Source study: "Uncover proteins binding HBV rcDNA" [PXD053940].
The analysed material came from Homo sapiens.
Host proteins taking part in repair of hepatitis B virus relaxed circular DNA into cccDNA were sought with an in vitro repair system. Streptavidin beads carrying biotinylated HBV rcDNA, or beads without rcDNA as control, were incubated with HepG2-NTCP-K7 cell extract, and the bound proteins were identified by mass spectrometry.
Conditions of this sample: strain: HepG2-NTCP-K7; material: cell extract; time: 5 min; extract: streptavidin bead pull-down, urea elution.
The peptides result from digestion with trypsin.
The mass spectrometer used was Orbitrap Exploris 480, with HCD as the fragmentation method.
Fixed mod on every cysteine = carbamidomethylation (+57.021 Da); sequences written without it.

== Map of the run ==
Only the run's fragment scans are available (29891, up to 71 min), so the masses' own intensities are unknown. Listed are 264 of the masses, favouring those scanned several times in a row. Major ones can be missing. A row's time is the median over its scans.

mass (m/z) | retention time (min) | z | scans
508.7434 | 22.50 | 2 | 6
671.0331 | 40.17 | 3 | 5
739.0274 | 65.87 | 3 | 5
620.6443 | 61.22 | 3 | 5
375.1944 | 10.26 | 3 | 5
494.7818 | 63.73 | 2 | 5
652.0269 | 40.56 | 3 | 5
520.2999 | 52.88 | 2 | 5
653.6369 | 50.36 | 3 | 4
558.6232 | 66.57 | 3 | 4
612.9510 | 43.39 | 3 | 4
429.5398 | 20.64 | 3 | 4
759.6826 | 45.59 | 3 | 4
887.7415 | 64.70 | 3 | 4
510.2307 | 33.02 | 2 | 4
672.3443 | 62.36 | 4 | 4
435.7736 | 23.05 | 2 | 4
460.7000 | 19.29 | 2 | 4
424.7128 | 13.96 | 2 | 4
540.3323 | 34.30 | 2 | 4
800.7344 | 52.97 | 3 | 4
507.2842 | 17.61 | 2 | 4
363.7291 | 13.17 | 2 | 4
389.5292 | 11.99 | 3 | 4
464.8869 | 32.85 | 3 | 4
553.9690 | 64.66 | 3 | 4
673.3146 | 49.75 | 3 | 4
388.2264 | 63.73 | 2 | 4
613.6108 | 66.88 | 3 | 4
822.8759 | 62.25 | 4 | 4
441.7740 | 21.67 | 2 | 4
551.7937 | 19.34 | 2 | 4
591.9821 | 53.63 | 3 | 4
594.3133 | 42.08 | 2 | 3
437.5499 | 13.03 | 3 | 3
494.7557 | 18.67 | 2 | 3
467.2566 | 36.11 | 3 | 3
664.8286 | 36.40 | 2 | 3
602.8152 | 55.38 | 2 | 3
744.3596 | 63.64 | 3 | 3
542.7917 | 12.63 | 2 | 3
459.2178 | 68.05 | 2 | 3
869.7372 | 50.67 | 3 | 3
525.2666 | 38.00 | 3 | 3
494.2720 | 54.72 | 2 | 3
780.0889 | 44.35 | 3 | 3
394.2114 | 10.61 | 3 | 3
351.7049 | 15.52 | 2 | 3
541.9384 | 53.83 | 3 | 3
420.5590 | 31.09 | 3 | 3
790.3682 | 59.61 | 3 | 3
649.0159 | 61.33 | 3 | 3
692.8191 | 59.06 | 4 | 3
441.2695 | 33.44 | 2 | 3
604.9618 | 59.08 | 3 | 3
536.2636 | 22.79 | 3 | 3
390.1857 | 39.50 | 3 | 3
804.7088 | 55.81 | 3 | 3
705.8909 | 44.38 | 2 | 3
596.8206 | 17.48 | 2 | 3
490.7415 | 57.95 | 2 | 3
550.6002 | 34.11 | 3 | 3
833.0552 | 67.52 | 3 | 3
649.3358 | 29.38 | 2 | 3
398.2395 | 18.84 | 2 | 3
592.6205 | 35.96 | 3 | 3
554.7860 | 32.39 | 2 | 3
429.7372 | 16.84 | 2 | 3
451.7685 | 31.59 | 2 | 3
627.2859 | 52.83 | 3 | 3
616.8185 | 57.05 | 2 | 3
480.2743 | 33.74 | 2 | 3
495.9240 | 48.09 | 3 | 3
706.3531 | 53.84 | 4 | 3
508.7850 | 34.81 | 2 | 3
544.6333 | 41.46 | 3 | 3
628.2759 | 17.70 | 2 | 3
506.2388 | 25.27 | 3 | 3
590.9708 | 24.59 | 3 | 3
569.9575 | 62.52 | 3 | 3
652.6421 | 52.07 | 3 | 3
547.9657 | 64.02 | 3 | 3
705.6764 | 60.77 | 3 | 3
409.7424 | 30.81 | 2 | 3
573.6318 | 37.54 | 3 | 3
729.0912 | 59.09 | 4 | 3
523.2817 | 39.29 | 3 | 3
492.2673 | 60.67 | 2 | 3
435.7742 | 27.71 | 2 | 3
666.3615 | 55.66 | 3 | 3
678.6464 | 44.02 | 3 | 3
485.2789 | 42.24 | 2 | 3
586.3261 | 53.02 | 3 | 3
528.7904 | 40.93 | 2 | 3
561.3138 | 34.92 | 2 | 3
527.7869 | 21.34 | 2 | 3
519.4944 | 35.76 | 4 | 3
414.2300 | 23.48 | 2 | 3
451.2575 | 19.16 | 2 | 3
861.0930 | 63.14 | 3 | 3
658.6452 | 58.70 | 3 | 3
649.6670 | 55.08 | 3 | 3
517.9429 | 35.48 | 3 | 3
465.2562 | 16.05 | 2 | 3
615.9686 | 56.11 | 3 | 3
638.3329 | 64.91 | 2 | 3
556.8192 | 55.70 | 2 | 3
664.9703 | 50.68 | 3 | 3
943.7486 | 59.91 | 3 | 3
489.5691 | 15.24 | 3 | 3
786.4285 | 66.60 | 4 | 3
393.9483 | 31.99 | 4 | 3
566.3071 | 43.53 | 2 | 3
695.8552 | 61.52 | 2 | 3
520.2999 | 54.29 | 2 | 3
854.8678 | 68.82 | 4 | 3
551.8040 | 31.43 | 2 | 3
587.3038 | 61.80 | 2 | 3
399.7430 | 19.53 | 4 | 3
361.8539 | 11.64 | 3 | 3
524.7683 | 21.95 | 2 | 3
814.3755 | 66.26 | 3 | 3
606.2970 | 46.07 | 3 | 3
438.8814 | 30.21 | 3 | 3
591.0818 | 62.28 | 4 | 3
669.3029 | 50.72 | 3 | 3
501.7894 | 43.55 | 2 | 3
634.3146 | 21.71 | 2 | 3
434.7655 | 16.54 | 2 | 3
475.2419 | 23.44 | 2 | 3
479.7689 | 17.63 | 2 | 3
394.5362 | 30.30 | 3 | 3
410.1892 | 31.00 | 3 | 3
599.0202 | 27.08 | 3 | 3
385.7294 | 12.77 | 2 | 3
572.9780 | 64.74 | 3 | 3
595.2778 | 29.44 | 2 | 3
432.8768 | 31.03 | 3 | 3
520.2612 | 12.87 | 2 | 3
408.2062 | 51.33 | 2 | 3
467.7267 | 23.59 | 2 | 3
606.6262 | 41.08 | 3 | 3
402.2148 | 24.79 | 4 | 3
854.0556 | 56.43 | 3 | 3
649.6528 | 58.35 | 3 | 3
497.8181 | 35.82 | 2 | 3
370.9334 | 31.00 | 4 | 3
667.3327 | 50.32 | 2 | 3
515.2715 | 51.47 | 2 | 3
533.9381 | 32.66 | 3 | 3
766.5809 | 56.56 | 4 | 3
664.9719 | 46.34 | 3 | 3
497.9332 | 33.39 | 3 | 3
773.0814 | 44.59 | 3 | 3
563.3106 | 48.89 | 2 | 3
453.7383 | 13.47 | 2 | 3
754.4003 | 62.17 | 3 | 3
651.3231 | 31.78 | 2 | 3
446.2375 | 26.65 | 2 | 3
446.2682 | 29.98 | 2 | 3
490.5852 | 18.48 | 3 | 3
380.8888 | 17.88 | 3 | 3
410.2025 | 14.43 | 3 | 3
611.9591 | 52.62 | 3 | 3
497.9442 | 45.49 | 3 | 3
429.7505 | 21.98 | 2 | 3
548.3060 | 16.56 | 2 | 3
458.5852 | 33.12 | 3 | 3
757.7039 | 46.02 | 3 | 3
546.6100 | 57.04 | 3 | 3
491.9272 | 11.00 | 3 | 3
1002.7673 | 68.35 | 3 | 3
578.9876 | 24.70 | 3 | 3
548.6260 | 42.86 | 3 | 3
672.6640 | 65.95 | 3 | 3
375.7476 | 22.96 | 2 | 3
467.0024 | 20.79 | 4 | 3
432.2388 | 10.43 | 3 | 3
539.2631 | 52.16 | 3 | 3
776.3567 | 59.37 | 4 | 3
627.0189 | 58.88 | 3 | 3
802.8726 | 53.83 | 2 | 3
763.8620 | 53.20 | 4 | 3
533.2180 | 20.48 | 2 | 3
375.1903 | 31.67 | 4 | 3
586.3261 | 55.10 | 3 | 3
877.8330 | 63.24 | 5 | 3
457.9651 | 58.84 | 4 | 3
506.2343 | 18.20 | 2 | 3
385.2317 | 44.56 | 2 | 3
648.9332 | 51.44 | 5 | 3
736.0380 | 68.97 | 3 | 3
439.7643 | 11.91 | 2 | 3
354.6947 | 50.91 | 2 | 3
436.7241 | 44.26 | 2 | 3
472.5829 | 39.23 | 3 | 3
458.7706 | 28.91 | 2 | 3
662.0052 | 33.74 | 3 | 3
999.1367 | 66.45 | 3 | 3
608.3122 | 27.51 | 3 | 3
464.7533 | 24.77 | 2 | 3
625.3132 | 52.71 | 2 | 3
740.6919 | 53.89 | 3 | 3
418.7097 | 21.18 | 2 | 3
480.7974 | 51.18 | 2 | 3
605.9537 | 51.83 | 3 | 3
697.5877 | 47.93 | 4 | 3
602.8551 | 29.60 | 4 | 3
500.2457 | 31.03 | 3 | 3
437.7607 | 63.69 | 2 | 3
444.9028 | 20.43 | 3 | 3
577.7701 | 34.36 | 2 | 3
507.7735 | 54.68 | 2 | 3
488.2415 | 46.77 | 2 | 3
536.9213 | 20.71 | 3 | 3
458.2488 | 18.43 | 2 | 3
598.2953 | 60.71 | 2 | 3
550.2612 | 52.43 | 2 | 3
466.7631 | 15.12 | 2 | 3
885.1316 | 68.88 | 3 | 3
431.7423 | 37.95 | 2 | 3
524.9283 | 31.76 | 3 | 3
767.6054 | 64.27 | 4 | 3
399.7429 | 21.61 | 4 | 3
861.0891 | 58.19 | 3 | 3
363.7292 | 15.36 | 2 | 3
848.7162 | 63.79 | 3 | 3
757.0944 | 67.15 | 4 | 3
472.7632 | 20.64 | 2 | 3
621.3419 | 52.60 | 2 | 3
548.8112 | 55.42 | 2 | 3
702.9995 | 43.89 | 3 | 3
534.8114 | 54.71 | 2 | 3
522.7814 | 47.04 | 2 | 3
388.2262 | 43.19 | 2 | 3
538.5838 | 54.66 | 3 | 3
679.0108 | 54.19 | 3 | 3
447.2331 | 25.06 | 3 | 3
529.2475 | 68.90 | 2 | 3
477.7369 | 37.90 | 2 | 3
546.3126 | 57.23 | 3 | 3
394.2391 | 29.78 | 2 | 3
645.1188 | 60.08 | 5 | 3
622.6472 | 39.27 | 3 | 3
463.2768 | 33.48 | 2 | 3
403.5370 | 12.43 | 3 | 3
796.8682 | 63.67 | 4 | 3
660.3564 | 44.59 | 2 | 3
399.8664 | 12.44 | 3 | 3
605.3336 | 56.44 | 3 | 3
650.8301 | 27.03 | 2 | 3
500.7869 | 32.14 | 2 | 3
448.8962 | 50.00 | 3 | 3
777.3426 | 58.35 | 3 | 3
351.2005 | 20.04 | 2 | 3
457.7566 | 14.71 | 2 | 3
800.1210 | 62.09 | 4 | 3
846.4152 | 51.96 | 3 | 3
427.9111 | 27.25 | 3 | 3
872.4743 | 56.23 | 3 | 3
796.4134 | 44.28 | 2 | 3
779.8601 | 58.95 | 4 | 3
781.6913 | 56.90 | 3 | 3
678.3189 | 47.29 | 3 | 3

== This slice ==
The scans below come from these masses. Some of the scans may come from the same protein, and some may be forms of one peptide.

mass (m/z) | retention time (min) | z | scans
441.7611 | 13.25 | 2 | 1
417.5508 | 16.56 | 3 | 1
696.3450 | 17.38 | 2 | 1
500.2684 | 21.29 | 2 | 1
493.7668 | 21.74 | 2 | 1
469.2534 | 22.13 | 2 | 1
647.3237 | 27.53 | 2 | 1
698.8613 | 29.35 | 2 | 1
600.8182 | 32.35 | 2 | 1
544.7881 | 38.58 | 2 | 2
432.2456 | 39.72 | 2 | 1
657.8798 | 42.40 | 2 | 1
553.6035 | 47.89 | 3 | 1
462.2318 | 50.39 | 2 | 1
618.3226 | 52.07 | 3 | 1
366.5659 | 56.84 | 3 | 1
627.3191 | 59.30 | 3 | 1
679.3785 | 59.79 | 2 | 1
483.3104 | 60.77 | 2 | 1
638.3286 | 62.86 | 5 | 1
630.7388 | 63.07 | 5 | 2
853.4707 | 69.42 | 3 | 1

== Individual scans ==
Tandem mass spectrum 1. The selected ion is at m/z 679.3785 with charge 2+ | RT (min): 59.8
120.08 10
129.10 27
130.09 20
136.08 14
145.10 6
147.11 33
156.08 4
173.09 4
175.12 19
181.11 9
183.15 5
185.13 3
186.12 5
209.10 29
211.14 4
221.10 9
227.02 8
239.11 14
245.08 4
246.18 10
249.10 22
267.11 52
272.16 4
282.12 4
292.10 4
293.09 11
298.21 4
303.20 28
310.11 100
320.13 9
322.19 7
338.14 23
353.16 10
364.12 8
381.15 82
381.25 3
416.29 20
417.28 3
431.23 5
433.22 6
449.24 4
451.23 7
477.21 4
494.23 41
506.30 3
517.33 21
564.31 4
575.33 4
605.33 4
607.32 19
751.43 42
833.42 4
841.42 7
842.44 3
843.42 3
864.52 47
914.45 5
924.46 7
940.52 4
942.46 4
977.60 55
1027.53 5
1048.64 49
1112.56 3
Best hit: (+43.01)-EHALLAYTLGVK, 0.90
Peaks accounted for:
147.11  y1
246.18  y2
303.20  y3
416.29  y4
517.33  y5
751.43  y7
864.52  y8
977.60  y9
1048.64  y10
310.11  b2
381.15  b3
494.23  b4
607.32  b5
841.42  b7
942.46  b8
1112.56  b10
129.10  y1-18
130.09  y1-17
292.10  b2-18
924.46  b8-18
282.12  a2
353.16  a3
181.11  HA-28 internal
185.13  AL internal
209.10  HA internal
272.16  TLG internal
298.21  ALL internal
322.19  HAL internal
449.24  LAYT internal
136.08  immonium Y

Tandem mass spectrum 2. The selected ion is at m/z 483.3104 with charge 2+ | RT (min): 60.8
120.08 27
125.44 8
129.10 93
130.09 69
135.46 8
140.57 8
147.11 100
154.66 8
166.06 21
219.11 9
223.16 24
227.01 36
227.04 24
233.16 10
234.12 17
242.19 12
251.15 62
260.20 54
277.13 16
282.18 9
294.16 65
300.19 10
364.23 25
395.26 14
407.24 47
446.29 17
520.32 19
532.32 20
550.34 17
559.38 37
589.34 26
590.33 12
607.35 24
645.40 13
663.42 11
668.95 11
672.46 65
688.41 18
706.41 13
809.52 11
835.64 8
Best hit: (+43.01)-LHLLSVLK, 0.85 or something else, 0.15
Peaks accounted for:
147.11  y1
260.20  y2
446.29  y4
559.38  y5
672.46  y6
809.52  y7
294.16  b2
407.24  b3
520.32  b4
607.35  b5
706.41  b6
130.09  y1-17
242.19  y2-18
589.34  b5-18
688.41  b6-18
129.10  a1
223.16  HL-28 internal
251.15  HL internal
282.18  LSV-18 internal
300.19  LSV internal
364.23  HLL internal

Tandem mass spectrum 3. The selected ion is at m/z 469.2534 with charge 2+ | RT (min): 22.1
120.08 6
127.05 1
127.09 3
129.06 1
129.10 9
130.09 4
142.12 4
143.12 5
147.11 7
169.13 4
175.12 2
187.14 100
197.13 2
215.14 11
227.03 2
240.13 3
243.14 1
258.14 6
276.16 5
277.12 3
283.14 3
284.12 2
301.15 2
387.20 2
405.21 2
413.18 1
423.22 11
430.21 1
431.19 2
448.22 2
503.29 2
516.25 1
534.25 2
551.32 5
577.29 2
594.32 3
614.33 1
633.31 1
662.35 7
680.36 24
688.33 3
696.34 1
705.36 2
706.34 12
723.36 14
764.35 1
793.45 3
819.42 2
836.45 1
Best hit: TIEK(+43.01)FEK, 0.75 or (+43.01)-TIEKFEK, 0.10 or something else, 0.15
Peaks accounted for under the best match:
147.11  y1
276.16  y2
423.22  y3
594.32  y4
723.36  y5
836.45  y6
215.14  b2
258.14  b4^2
662.35  b5
129.10  y1-18
130.09  y1-17
405.21  y3-18
577.29  y4-17
705.36  y5-18
706.34  y5-17
819.42  y6-17
197.13  b2-18
187.14  a2
277.12  FE internal
283.14  EK(+43.01)-18 internal
301.15  EK(+43.01) internal
430.21  EK(+43.01)F-18 internal
448.22  EK(+43.01)F internal
120.08  immonium F

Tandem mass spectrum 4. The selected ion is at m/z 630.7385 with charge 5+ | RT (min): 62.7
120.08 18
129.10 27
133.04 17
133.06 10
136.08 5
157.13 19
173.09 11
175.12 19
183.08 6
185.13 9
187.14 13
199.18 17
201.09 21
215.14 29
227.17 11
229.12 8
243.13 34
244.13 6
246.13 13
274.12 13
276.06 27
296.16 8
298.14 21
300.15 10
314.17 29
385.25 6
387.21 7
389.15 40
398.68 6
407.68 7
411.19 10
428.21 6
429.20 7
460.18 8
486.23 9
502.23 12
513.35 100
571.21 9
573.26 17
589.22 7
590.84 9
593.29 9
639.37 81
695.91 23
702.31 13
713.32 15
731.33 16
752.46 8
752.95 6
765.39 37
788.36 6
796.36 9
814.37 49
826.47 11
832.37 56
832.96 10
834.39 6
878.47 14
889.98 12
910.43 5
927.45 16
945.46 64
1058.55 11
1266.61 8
Best hit: KDGNASGTTLLEALDCILPPTRPTDKPLR, 0.99
Peaks accounted for:
175.12  y1
385.25  y3
513.35  y4
826.47  y7
590.84  y10^2
639.37  y11^2
695.91  y12^2
752.46  y13^2
889.98  y15^2
486.23  b5
573.26  b6
731.33  b8
832.37  b9
945.46  b10
1058.55  b11
713.32  b8-18
814.37  b9-18
407.68  b9-18^2
927.45  b10-18
157.13  AL-28 internal
173.09  EA-28 internal
183.08  EA-18 internal
185.13  AL internal
187.14  TL-28 internal
199.18  LL-28 internal
201.09  EA internal
215.14  TL internal
227.17  LL internal
229.12  LD internal
243.13  LE internal
246.13  CI-28 internal
274.12  CI internal
276.06  DC internal
296.16  PPT internal
300.15  ALD internal
314.17  LEA internal
387.21  CIL internal
389.15  LDC internal
429.20  EALD internal
502.23  LDCI internal
133.04  immonium C(cam)

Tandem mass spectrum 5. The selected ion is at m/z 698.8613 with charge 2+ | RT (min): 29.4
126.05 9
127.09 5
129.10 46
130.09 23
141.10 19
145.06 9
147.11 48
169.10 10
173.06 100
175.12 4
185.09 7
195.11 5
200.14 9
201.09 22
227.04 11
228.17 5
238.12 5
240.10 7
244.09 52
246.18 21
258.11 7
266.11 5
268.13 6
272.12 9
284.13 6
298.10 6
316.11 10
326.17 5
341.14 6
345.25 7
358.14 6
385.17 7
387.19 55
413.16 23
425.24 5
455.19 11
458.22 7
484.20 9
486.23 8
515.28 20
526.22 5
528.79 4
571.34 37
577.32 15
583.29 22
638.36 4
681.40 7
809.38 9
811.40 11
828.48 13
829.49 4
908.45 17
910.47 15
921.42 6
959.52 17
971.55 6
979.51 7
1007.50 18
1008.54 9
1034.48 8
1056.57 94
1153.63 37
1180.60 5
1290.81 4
Best hit: (+43.01)-EAPPMEKPEVVK, 0.90
Peaks accounted for:
147.11  y1
246.18  y2
345.25  y3
571.34  y5
828.48  y7
959.52  y8
1056.57  y9
528.79  y9^2
1153.63  y10
577.32  y10^2
173.06  b1
244.09  b2
129.10  y1-18
130.09  y1-17
228.17  y2-18
145.06  a1
141.10  AP-28 internal
169.10  AP internal
195.11  PP internal
358.14  PME internal
425.24  PEVV internal
455.19  PPME internal
486.23  PMEK internal
583.29  PPMEK internal

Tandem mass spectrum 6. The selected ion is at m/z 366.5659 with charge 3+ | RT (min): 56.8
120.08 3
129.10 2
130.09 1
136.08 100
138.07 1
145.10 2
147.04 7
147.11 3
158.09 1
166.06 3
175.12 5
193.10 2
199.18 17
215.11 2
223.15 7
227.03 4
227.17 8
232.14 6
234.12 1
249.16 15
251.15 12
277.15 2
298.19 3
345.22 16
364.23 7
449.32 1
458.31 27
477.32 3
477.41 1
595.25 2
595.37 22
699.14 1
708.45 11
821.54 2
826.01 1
Best hit: YLLLHLLGR, 0.99
Peaks accounted for:
175.12  y1
232.14  y2
345.22  y3
458.31  y4
595.37  y5
298.19  y5^2
708.45  y6
277.15  b2
158.09  y1-17
215.11  y2-17
249.16  a2
199.18  LL-28 internal
223.15  LH-28 internal
227.17  LL internal
251.15  LH internal
364.23  LLH internal
477.32  LLLH internal
136.08  immonium Y

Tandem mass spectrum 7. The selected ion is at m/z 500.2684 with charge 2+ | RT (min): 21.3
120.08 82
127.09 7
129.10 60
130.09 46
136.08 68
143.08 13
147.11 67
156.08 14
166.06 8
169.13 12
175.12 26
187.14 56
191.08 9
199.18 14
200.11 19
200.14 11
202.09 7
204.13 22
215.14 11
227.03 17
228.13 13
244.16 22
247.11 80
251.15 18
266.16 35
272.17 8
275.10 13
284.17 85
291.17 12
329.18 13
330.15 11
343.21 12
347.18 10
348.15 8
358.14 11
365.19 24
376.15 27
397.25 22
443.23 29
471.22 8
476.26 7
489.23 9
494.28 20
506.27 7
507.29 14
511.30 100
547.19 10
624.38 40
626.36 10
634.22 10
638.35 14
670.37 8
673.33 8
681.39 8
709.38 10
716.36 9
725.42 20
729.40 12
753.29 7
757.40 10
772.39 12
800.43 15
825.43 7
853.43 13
Best hit: KAERSHSGK, 0.80 or something else, 0.20
Peaks accounted for:
147.11  y1
204.13  y2
291.17  y3
200.14  b2
329.18  b3
709.38  b6
853.43  b8
129.10  y1-18
130.09  y1-17
825.43  a8

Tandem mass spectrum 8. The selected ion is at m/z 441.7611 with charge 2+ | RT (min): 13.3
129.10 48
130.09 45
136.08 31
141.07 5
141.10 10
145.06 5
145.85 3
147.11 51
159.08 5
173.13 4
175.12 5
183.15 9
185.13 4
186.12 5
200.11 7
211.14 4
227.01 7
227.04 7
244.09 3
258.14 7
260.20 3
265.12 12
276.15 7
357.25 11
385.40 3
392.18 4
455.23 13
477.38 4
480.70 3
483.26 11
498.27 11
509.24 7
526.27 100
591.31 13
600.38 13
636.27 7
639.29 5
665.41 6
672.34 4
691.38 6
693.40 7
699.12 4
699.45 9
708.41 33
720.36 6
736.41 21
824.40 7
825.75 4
Best hit: (+43.01)-RPSAAPIK, 0.75 or something else, 0.25
Peaks accounted for:
147.11  y1
260.20  y2
357.25  y3
200.11  b1
455.23  b4
526.27  b5
736.41  b7
129.10  y1-18
130.09  y1-17
509.24  b5-17
498.27  a5
708.41  a7
141.07  SA-18 internal
159.08  SA internal
183.15  PI-28 internal
211.14  PI internal

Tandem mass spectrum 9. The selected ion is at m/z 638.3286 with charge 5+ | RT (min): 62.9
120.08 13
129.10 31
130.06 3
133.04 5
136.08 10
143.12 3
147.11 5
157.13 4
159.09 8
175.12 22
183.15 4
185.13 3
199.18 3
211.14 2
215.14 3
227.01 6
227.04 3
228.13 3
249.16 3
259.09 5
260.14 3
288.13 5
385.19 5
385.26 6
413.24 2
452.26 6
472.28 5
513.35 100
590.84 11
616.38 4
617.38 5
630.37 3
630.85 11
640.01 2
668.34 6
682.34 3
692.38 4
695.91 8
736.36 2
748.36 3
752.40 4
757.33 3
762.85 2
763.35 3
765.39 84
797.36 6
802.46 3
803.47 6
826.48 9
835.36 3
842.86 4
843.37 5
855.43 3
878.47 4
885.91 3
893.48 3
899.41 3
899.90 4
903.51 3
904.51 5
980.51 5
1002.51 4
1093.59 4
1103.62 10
Best hit: KDGNASGTTLLEALDCILPPTRPTDKPLR with a potassium ion in place of a proton (+37.956 Da) (unlocalised), 0.40 or something else, 0.60
Peaks accounted for:
175.12  y1
385.26  y3
513.35  y4
826.48  y7
590.84  y10^2
695.91  y12^2
762.85  b15^2
842.86  b16^2
899.41  b17^2
630.37  y11-18^2
630.85  y11-17^2
452.26  PPTR internal
133.04  immonium C(cam)
763.35  b15^2 13C
843.37  b16^2 13C

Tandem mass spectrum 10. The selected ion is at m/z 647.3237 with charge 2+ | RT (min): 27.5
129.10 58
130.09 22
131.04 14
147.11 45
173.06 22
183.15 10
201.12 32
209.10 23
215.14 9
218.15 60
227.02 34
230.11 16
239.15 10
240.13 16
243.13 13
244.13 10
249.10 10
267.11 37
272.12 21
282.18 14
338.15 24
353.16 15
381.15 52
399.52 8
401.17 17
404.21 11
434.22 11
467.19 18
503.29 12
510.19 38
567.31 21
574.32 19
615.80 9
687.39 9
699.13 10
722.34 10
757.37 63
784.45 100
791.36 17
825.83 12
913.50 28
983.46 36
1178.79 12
Best hit: (+43.01)-EAHEPLAVADAK, 0.90
Peaks accounted for:
147.11  y1
218.15  y2
404.21  y4
503.29  y5
574.32  y6
784.45  y8
913.50  y9
173.06  b1
381.15  b3
510.19  b4
791.36  b7
129.10  y1-18
130.09  y1-17
201.12  y2-17
353.16  a3
209.10  AH internal
249.10  HE-18 internal
267.11  HE internal
282.18  PLA internal
338.15  AHE internal

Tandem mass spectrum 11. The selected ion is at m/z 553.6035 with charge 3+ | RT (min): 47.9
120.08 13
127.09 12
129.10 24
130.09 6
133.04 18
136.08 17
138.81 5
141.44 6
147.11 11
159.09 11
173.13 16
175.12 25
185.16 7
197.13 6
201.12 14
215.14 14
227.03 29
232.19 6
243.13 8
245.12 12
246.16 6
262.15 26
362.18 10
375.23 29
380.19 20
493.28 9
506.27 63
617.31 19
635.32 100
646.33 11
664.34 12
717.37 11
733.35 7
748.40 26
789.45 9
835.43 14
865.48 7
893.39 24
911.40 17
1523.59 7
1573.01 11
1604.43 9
Best hit: EIHLNGCSLEMLSR, 0.99
Peaks accounted for:
175.12  y1
262.15  y2
375.23  y3
506.27  y4
635.32  y5
748.40  y6
835.43  y7
243.13  b2
380.19  b3
493.28  b4
664.34  b6
911.40  b8
245.12  y2-17
617.31  y5-18
362.18  b3-18
646.33  b6-18
893.39  b8-18
215.14  a2
173.13  SL-28 internal
201.12  SL internal
133.04  immonium C(cam)

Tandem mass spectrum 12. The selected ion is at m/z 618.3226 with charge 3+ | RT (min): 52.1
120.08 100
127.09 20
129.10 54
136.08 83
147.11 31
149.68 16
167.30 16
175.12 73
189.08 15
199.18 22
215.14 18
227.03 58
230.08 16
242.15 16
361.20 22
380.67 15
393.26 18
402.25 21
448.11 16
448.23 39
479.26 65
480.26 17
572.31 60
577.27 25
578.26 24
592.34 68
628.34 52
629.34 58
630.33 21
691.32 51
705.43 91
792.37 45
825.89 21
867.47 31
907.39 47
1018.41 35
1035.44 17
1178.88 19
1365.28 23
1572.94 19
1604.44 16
Best hit: LIHDILLQDTNESWR, 0.99
Peaks accounted for:
175.12  y1
361.20  y2
448.23  y3
577.27  y4
691.32  y5
792.37  y6
907.39  y7
1035.44  y8
479.26  b4
592.34  b5
705.43  b6
1018.41  y8-17
630.33  b11-17^2
199.18  a2
242.15  LQ internal

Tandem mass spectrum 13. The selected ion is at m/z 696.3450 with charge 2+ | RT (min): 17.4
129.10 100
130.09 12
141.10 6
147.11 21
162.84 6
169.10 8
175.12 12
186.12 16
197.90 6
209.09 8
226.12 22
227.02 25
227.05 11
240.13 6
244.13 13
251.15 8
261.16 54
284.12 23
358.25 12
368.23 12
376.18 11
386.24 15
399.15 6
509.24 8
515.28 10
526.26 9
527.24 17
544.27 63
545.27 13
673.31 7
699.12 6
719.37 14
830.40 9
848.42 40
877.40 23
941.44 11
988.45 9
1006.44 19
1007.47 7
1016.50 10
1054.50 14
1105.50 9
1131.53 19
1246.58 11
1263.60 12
Best hit: KGTVEGFEPADNK, 0.99
Peaks accounted for:
147.11  y1
261.16  y2
376.18  y3
544.27  y5
673.31  y6
877.40  y8
1006.44  y9
1105.50  y10
1263.60  y12
186.12  b2
386.24  b4
515.28  b5
719.37  b7
848.42  b8
1016.50  b10
1131.53  b11
129.10  y1-18
130.09  y1-17
244.13  y2-17
526.26  y5-18
527.24  y5-17
988.45  y9-18
1246.58  y12-17
169.10  b2-17
368.23  b4-18
830.40  b8-18
358.25  a4
284.12  PAD internal

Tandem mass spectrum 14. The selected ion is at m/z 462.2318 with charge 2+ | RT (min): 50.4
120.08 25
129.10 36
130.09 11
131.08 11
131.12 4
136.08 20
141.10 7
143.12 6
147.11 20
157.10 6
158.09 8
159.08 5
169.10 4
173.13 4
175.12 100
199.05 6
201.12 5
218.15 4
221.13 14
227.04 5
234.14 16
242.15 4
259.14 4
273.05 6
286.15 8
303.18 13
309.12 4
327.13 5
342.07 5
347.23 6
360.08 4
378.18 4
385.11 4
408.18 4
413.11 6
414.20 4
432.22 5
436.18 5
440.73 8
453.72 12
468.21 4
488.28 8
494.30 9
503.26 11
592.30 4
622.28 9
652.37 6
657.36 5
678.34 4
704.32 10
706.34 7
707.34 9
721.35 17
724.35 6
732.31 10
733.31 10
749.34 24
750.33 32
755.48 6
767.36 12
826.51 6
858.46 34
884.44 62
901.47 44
Best hit: LSEDMLSK with an M+1 precursor, 0.35 or something else, 0.65
Peaks accounted for:
147.11  y1
234.14  y2
347.23  y3
201.12  b2
129.10  y1-18
130.09  y1-17
704.32  y6-18
173.13  a2

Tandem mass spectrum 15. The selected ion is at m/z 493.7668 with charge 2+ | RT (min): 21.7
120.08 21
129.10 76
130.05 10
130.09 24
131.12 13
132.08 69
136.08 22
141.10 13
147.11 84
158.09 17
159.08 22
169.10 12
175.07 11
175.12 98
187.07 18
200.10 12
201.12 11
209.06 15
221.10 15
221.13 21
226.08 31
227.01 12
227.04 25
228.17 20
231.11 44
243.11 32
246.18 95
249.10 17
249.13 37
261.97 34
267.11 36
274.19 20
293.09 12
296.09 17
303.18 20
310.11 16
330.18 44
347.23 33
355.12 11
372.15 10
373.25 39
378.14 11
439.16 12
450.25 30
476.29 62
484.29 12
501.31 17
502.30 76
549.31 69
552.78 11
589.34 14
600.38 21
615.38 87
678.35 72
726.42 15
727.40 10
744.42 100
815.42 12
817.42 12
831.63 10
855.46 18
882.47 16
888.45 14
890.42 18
Best hit: NQELEVVR, 0.99
Peaks accounted for:
175.12  y1
274.19  y2
373.25  y3
502.30  y4
615.38  y5
744.42  y6
243.11  b2
372.15  b3
158.09  y1-17
484.29  y4-18
726.42  y6-18
727.40  y6-17
855.46  y7-17
226.08  b2-17
355.12  b3-17

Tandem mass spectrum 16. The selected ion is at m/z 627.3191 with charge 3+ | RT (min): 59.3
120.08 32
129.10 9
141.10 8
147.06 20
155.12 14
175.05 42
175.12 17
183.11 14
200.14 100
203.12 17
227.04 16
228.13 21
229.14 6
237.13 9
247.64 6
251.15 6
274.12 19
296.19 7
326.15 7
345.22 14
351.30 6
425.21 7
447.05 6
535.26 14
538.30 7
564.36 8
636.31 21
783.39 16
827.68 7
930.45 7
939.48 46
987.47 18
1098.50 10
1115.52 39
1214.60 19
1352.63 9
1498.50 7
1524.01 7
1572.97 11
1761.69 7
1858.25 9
Best hit: NLLSTHVQGFFTSCLR, 0.99
Peaks accounted for:
175.12  y1
535.26  y4
636.31  y5
783.39  y6
930.45  y7
987.47  y8
1115.52  y9
1214.60  y10
228.13  b2
1098.50  y9-17
200.14  a2
237.13  HV internal
274.12  CL internal
326.15  STH internal
425.21  STHV internal
120.08  immonium F
229.14  b2 13C

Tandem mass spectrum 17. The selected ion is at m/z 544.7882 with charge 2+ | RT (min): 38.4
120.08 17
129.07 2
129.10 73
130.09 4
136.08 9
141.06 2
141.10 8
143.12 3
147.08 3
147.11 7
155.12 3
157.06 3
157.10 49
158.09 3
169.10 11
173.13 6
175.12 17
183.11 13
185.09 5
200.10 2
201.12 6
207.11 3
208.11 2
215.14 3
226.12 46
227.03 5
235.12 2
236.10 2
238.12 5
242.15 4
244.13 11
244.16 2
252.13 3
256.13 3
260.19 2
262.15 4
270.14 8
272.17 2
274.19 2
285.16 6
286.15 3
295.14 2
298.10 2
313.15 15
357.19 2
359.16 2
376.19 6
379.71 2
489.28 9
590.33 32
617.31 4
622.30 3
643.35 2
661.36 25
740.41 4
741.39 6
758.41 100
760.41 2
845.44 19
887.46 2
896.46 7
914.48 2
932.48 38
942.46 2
Best hit: (+43.01)-LSSPATLNSR, 0.90
Peaks accounted for:
175.12  y1
262.15  y2
376.19  y3
489.28  y4
590.33  y5
661.36  y6
758.41  y7
379.71  y7^2
845.44  y8
932.48  y9
157.10  b1
244.13  b2
158.09  y1-17
359.16  y3-17
643.35  y6-18
740.41  y7-18
741.39  y7-17
226.12  b2-18
313.15  b3-18
129.10  a1
141.10  PA-28 internal
169.10  PA internal
185.09  SP internal
215.14  TL internal
238.12  SPA-18 internal
252.13  PAT-18 internal
256.13  SPA internal
270.14  PAT internal

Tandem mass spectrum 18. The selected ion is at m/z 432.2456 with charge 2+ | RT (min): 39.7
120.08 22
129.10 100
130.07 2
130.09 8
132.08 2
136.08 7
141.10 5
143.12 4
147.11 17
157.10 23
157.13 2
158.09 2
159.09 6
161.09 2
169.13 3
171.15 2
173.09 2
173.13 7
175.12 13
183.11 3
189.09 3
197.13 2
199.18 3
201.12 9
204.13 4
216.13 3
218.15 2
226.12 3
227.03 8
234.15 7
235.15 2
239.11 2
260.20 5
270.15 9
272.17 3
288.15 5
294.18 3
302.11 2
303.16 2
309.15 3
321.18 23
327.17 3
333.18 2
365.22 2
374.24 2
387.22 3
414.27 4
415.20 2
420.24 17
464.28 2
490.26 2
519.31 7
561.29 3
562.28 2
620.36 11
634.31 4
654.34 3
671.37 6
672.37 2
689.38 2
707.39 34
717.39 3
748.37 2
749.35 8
Best hit: (+43.01)-ISTVVSSK, 0.90
Peaks accounted for:
147.11  y1
234.15  y2
321.18  y3
420.24  y4
519.31  y5
620.36  y6
707.39  y7
157.10  b1
130.09  y1-17
303.16  y3-18
689.38  y7-18
226.12  b2-18
327.17  b3-18
129.10  a1
216.13  a2
161.09  ST-28 internal
173.13  TV-28 internal
183.11  TV-18 internal
189.09  ST internal
201.12  TV internal
270.15  STV-18 internal
288.15  STV internal
387.22  STVV internal

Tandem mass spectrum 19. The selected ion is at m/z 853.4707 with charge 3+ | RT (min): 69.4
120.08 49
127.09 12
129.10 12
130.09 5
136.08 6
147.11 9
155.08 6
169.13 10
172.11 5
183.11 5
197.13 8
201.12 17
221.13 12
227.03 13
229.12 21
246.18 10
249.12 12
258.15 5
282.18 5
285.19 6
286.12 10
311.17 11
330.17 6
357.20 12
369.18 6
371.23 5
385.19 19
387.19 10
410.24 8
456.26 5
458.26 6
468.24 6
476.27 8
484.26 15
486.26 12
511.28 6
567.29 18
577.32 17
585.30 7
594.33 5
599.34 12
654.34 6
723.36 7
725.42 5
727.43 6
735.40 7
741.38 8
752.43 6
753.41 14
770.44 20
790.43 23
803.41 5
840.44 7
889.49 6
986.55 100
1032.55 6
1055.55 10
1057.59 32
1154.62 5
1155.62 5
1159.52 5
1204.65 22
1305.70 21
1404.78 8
Best hit: VETGVLK(+43.01)PGMVVTFAPVNVTTEVK, 0.90
Peaks accounted for:
147.11  y1
246.18  y2
476.27  y4
577.32  y5
790.43  y7
889.49  y8
986.55  y9
1057.59  y10
1204.65  y11
1305.70  y12
1404.78  y13
752.43  y14^2
229.12  b2
387.19  b4
486.26  b5
599.34  b6
770.44  b7
1055.55  b10
1154.62  b11
129.10  y1-18
130.09  y1-17
458.26  y4-18
594.33  y11-17^2
369.18  b4-18
468.24  b5-18
753.41  b7-17
201.12  a2
127.09  PG-28 internal
155.08  PG internal
169.13  PV-28 internal
197.13  PV internal
221.13  TF-28 internal
249.12  TF internal
285.19  LK(+43.01) internal
286.12  PGM internal
311.17  PVN internal
371.23  TGVL internal
385.19  PGMV internal
410.24  PVNV internal
484.26  PGMVV internal
585.30  PGMVVT internal
120.08  immonium F
1155.62  b11 13C

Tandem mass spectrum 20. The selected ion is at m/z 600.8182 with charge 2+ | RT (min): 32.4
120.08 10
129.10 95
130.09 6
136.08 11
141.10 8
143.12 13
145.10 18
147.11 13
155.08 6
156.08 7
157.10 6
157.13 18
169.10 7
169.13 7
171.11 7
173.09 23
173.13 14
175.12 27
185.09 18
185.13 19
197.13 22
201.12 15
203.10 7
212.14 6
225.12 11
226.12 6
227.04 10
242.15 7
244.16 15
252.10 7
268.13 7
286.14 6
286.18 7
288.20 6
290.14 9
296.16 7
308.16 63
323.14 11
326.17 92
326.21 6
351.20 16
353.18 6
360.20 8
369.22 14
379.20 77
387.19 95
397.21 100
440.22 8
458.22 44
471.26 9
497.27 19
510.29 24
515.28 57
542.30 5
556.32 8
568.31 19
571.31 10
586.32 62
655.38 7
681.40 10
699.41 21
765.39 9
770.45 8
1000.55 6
Best hit: none found

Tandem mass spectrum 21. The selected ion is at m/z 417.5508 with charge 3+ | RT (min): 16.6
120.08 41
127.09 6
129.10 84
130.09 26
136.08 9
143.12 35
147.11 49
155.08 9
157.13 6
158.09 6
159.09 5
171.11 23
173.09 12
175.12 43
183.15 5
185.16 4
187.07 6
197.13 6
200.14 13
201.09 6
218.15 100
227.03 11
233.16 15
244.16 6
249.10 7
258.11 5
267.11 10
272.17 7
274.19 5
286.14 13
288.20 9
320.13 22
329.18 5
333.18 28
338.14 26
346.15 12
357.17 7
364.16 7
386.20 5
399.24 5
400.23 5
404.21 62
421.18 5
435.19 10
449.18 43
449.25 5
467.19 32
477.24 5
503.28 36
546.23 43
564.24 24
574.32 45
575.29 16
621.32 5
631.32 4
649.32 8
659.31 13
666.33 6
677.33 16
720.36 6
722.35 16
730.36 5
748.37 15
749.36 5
Against scan 10, this peptide measures about 43.00 Da lighter. The peaks in common include scan 10's y1, y2, y4, y5 and y6. Moved by the same mass: scan 10's b3 to 338.14, b4 to 467.19.
Best hit: EAHEPLAVADAK, 0.99
Peaks accounted for:
147.11  y1
218.15  y2
333.18  y3
404.21  y4
503.28  y5
574.32  y6
201.09  b2
338.14  b3
467.19  b4
564.24  b5
677.33  b6
129.10  y1-18
130.09  y1-17
200.14  y2-18
386.20  y4-18
320.13  b3-18
449.18  b4-18
546.23  b5-18
659.31  b6-18
730.36  b7-18
173.09  a2
143.12  AV-28 internal
171.11  AV internal
187.07  AD internal
258.11  ADA internal
267.11  HE internal
286.14  VAD internal
346.15  HEP-18 internal
357.17  AVAD internal
364.16  HEP internal
477.24  HEPL internal

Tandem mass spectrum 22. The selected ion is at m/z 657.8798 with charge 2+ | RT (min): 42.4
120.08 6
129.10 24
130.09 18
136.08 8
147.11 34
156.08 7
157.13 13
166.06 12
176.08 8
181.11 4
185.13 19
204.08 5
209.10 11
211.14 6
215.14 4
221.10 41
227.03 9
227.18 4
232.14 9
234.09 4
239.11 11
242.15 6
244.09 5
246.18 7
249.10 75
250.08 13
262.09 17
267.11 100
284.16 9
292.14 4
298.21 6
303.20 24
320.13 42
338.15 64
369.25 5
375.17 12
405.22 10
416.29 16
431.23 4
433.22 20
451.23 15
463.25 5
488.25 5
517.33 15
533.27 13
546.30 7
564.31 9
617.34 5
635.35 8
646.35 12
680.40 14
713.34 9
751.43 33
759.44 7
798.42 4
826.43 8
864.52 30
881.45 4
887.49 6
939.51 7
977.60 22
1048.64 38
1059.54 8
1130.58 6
Against scan 1, the neutral mass is about 43.00 Da lighter. Shared peaks include scan 1's y2, y3, y4, y5, y7, y8, y9 and y10. Moved by the same mass: that scan's b2 to 267.11, b3 to 338.15, b4 to 451.23, b5 to 564.31, b7 to 798.42.
Best hit: EHALLAYTLGVK, 0.90
Peaks accounted for:
147.11  y1
246.18  y2
303.20  y3
416.29  y4
517.33  y5
680.40  y6
751.43  y7
864.52  y8
977.60  y9
1048.64  y10
267.11  b2
338.15  b3
451.23  b4
564.31  b5
635.35  b6
798.42  b7
129.10  y1-18
130.09  y1-17
249.10  b2-18
320.13  b3-18
433.22  b4-18
546.30  b5-18
617.34  b6-18
881.45  b8-18
239.11  a2
157.13  AL-28 internal
181.11  HA-28 internal
185.13  AL internal
209.10  HA internal
215.14  TL internal
227.18  LL internal
298.21  ALL internal
369.25  ALLA internal
136.08  immonium Y
Likely also present: TCLLISYTTNK (2+), giving b2 262.09, b3 375.17, y4 463.25, y6 713.34, y7 826.43

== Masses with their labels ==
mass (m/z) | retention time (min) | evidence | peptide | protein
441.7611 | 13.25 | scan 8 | (+43.01)-RPSAAPIK (uncertain) | CKAP5, if the peptide is right
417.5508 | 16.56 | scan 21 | EAHEPLAVADAK | NOP58
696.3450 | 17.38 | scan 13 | KGTVEGFEPADNK | SRP14
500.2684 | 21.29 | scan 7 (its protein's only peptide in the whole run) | KAERSHSGK (uncertain) | MYBPC1, if the peptide is right (rests on one peptide)
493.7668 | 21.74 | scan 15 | NQELEVVR | DCTN1
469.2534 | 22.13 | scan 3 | TIEK(+43.01)FEK (site uncertain) | EEF1A1 (or a close relative)
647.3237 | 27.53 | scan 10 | (+43.01)-EAHEPLAVADAK | NOP58
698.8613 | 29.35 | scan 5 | (+43.01)-EAPPMEKPEVVK | RPS15
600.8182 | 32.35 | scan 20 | unassigned | -
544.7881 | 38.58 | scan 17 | (+43.01)-LSSPATLNSR | Trypsin (P00761) of Sus scrofa, a contaminant
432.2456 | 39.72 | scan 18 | (+43.01)-ISTVVSSK | SRP14
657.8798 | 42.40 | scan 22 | EHALLAYTLGVK | EEF1A1 (or a close relative)
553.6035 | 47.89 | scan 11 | EIHLNGCSLEMLSR | CPSF2
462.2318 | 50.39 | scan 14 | LSEDMLSK with an M+1 precursor (only a guess) | -
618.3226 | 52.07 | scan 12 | LIHDILLQDTNESWR | ATM
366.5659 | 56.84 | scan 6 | YLLLHLLGR | TLK1 (or a close relative)
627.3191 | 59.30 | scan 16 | NLLSTHVQGFFTSCLR | ATM
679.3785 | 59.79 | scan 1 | (+43.01)-EHALLAYTLGVK | EEF1A1 (or a close relative)
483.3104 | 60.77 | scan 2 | (+43.01)-LHLLSVLK | SYMPK
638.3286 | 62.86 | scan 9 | KDGNASGTTLLEALDCILPPTRPTDKPLR and a potassium ion in place of a proton (+37.956 Da), position not fixed by the fragments (only a guess) | EEF1A1 (or a close relative), if the peptide is right
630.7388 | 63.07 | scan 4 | KDGNASGTTLLEALDCILPPTRPTDKPLR | EEF1A1 (or a close relative)
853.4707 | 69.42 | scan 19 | VETGVLK(+43.01)PGMVVTFAPVNVTTEVK | EEF1A1 (or a close relative)

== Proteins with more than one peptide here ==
- Scans 1, 3, 4, 19 and 22: 4 peptides of Elongation factor 1-alpha 1 (EEF1A1, P68104). These scans cover residues 38-44, 135-146, 219-247 and 267-290 of its 462 residues. Each could also come from a close relative. Scan 9 may belong here too.
- Scans 12 and 16: 2 peptides of Serine-protein kinase ATM (ATM, Q13315). These scans cover residues 1845-1875 of its 3056 residues.
- Scans 13 and 18: 2 peptides of Signal recognition particle 14 kDa protein (SRP14, P37108). These scans cover residues 43-55 and 67-74 of its 136 residues.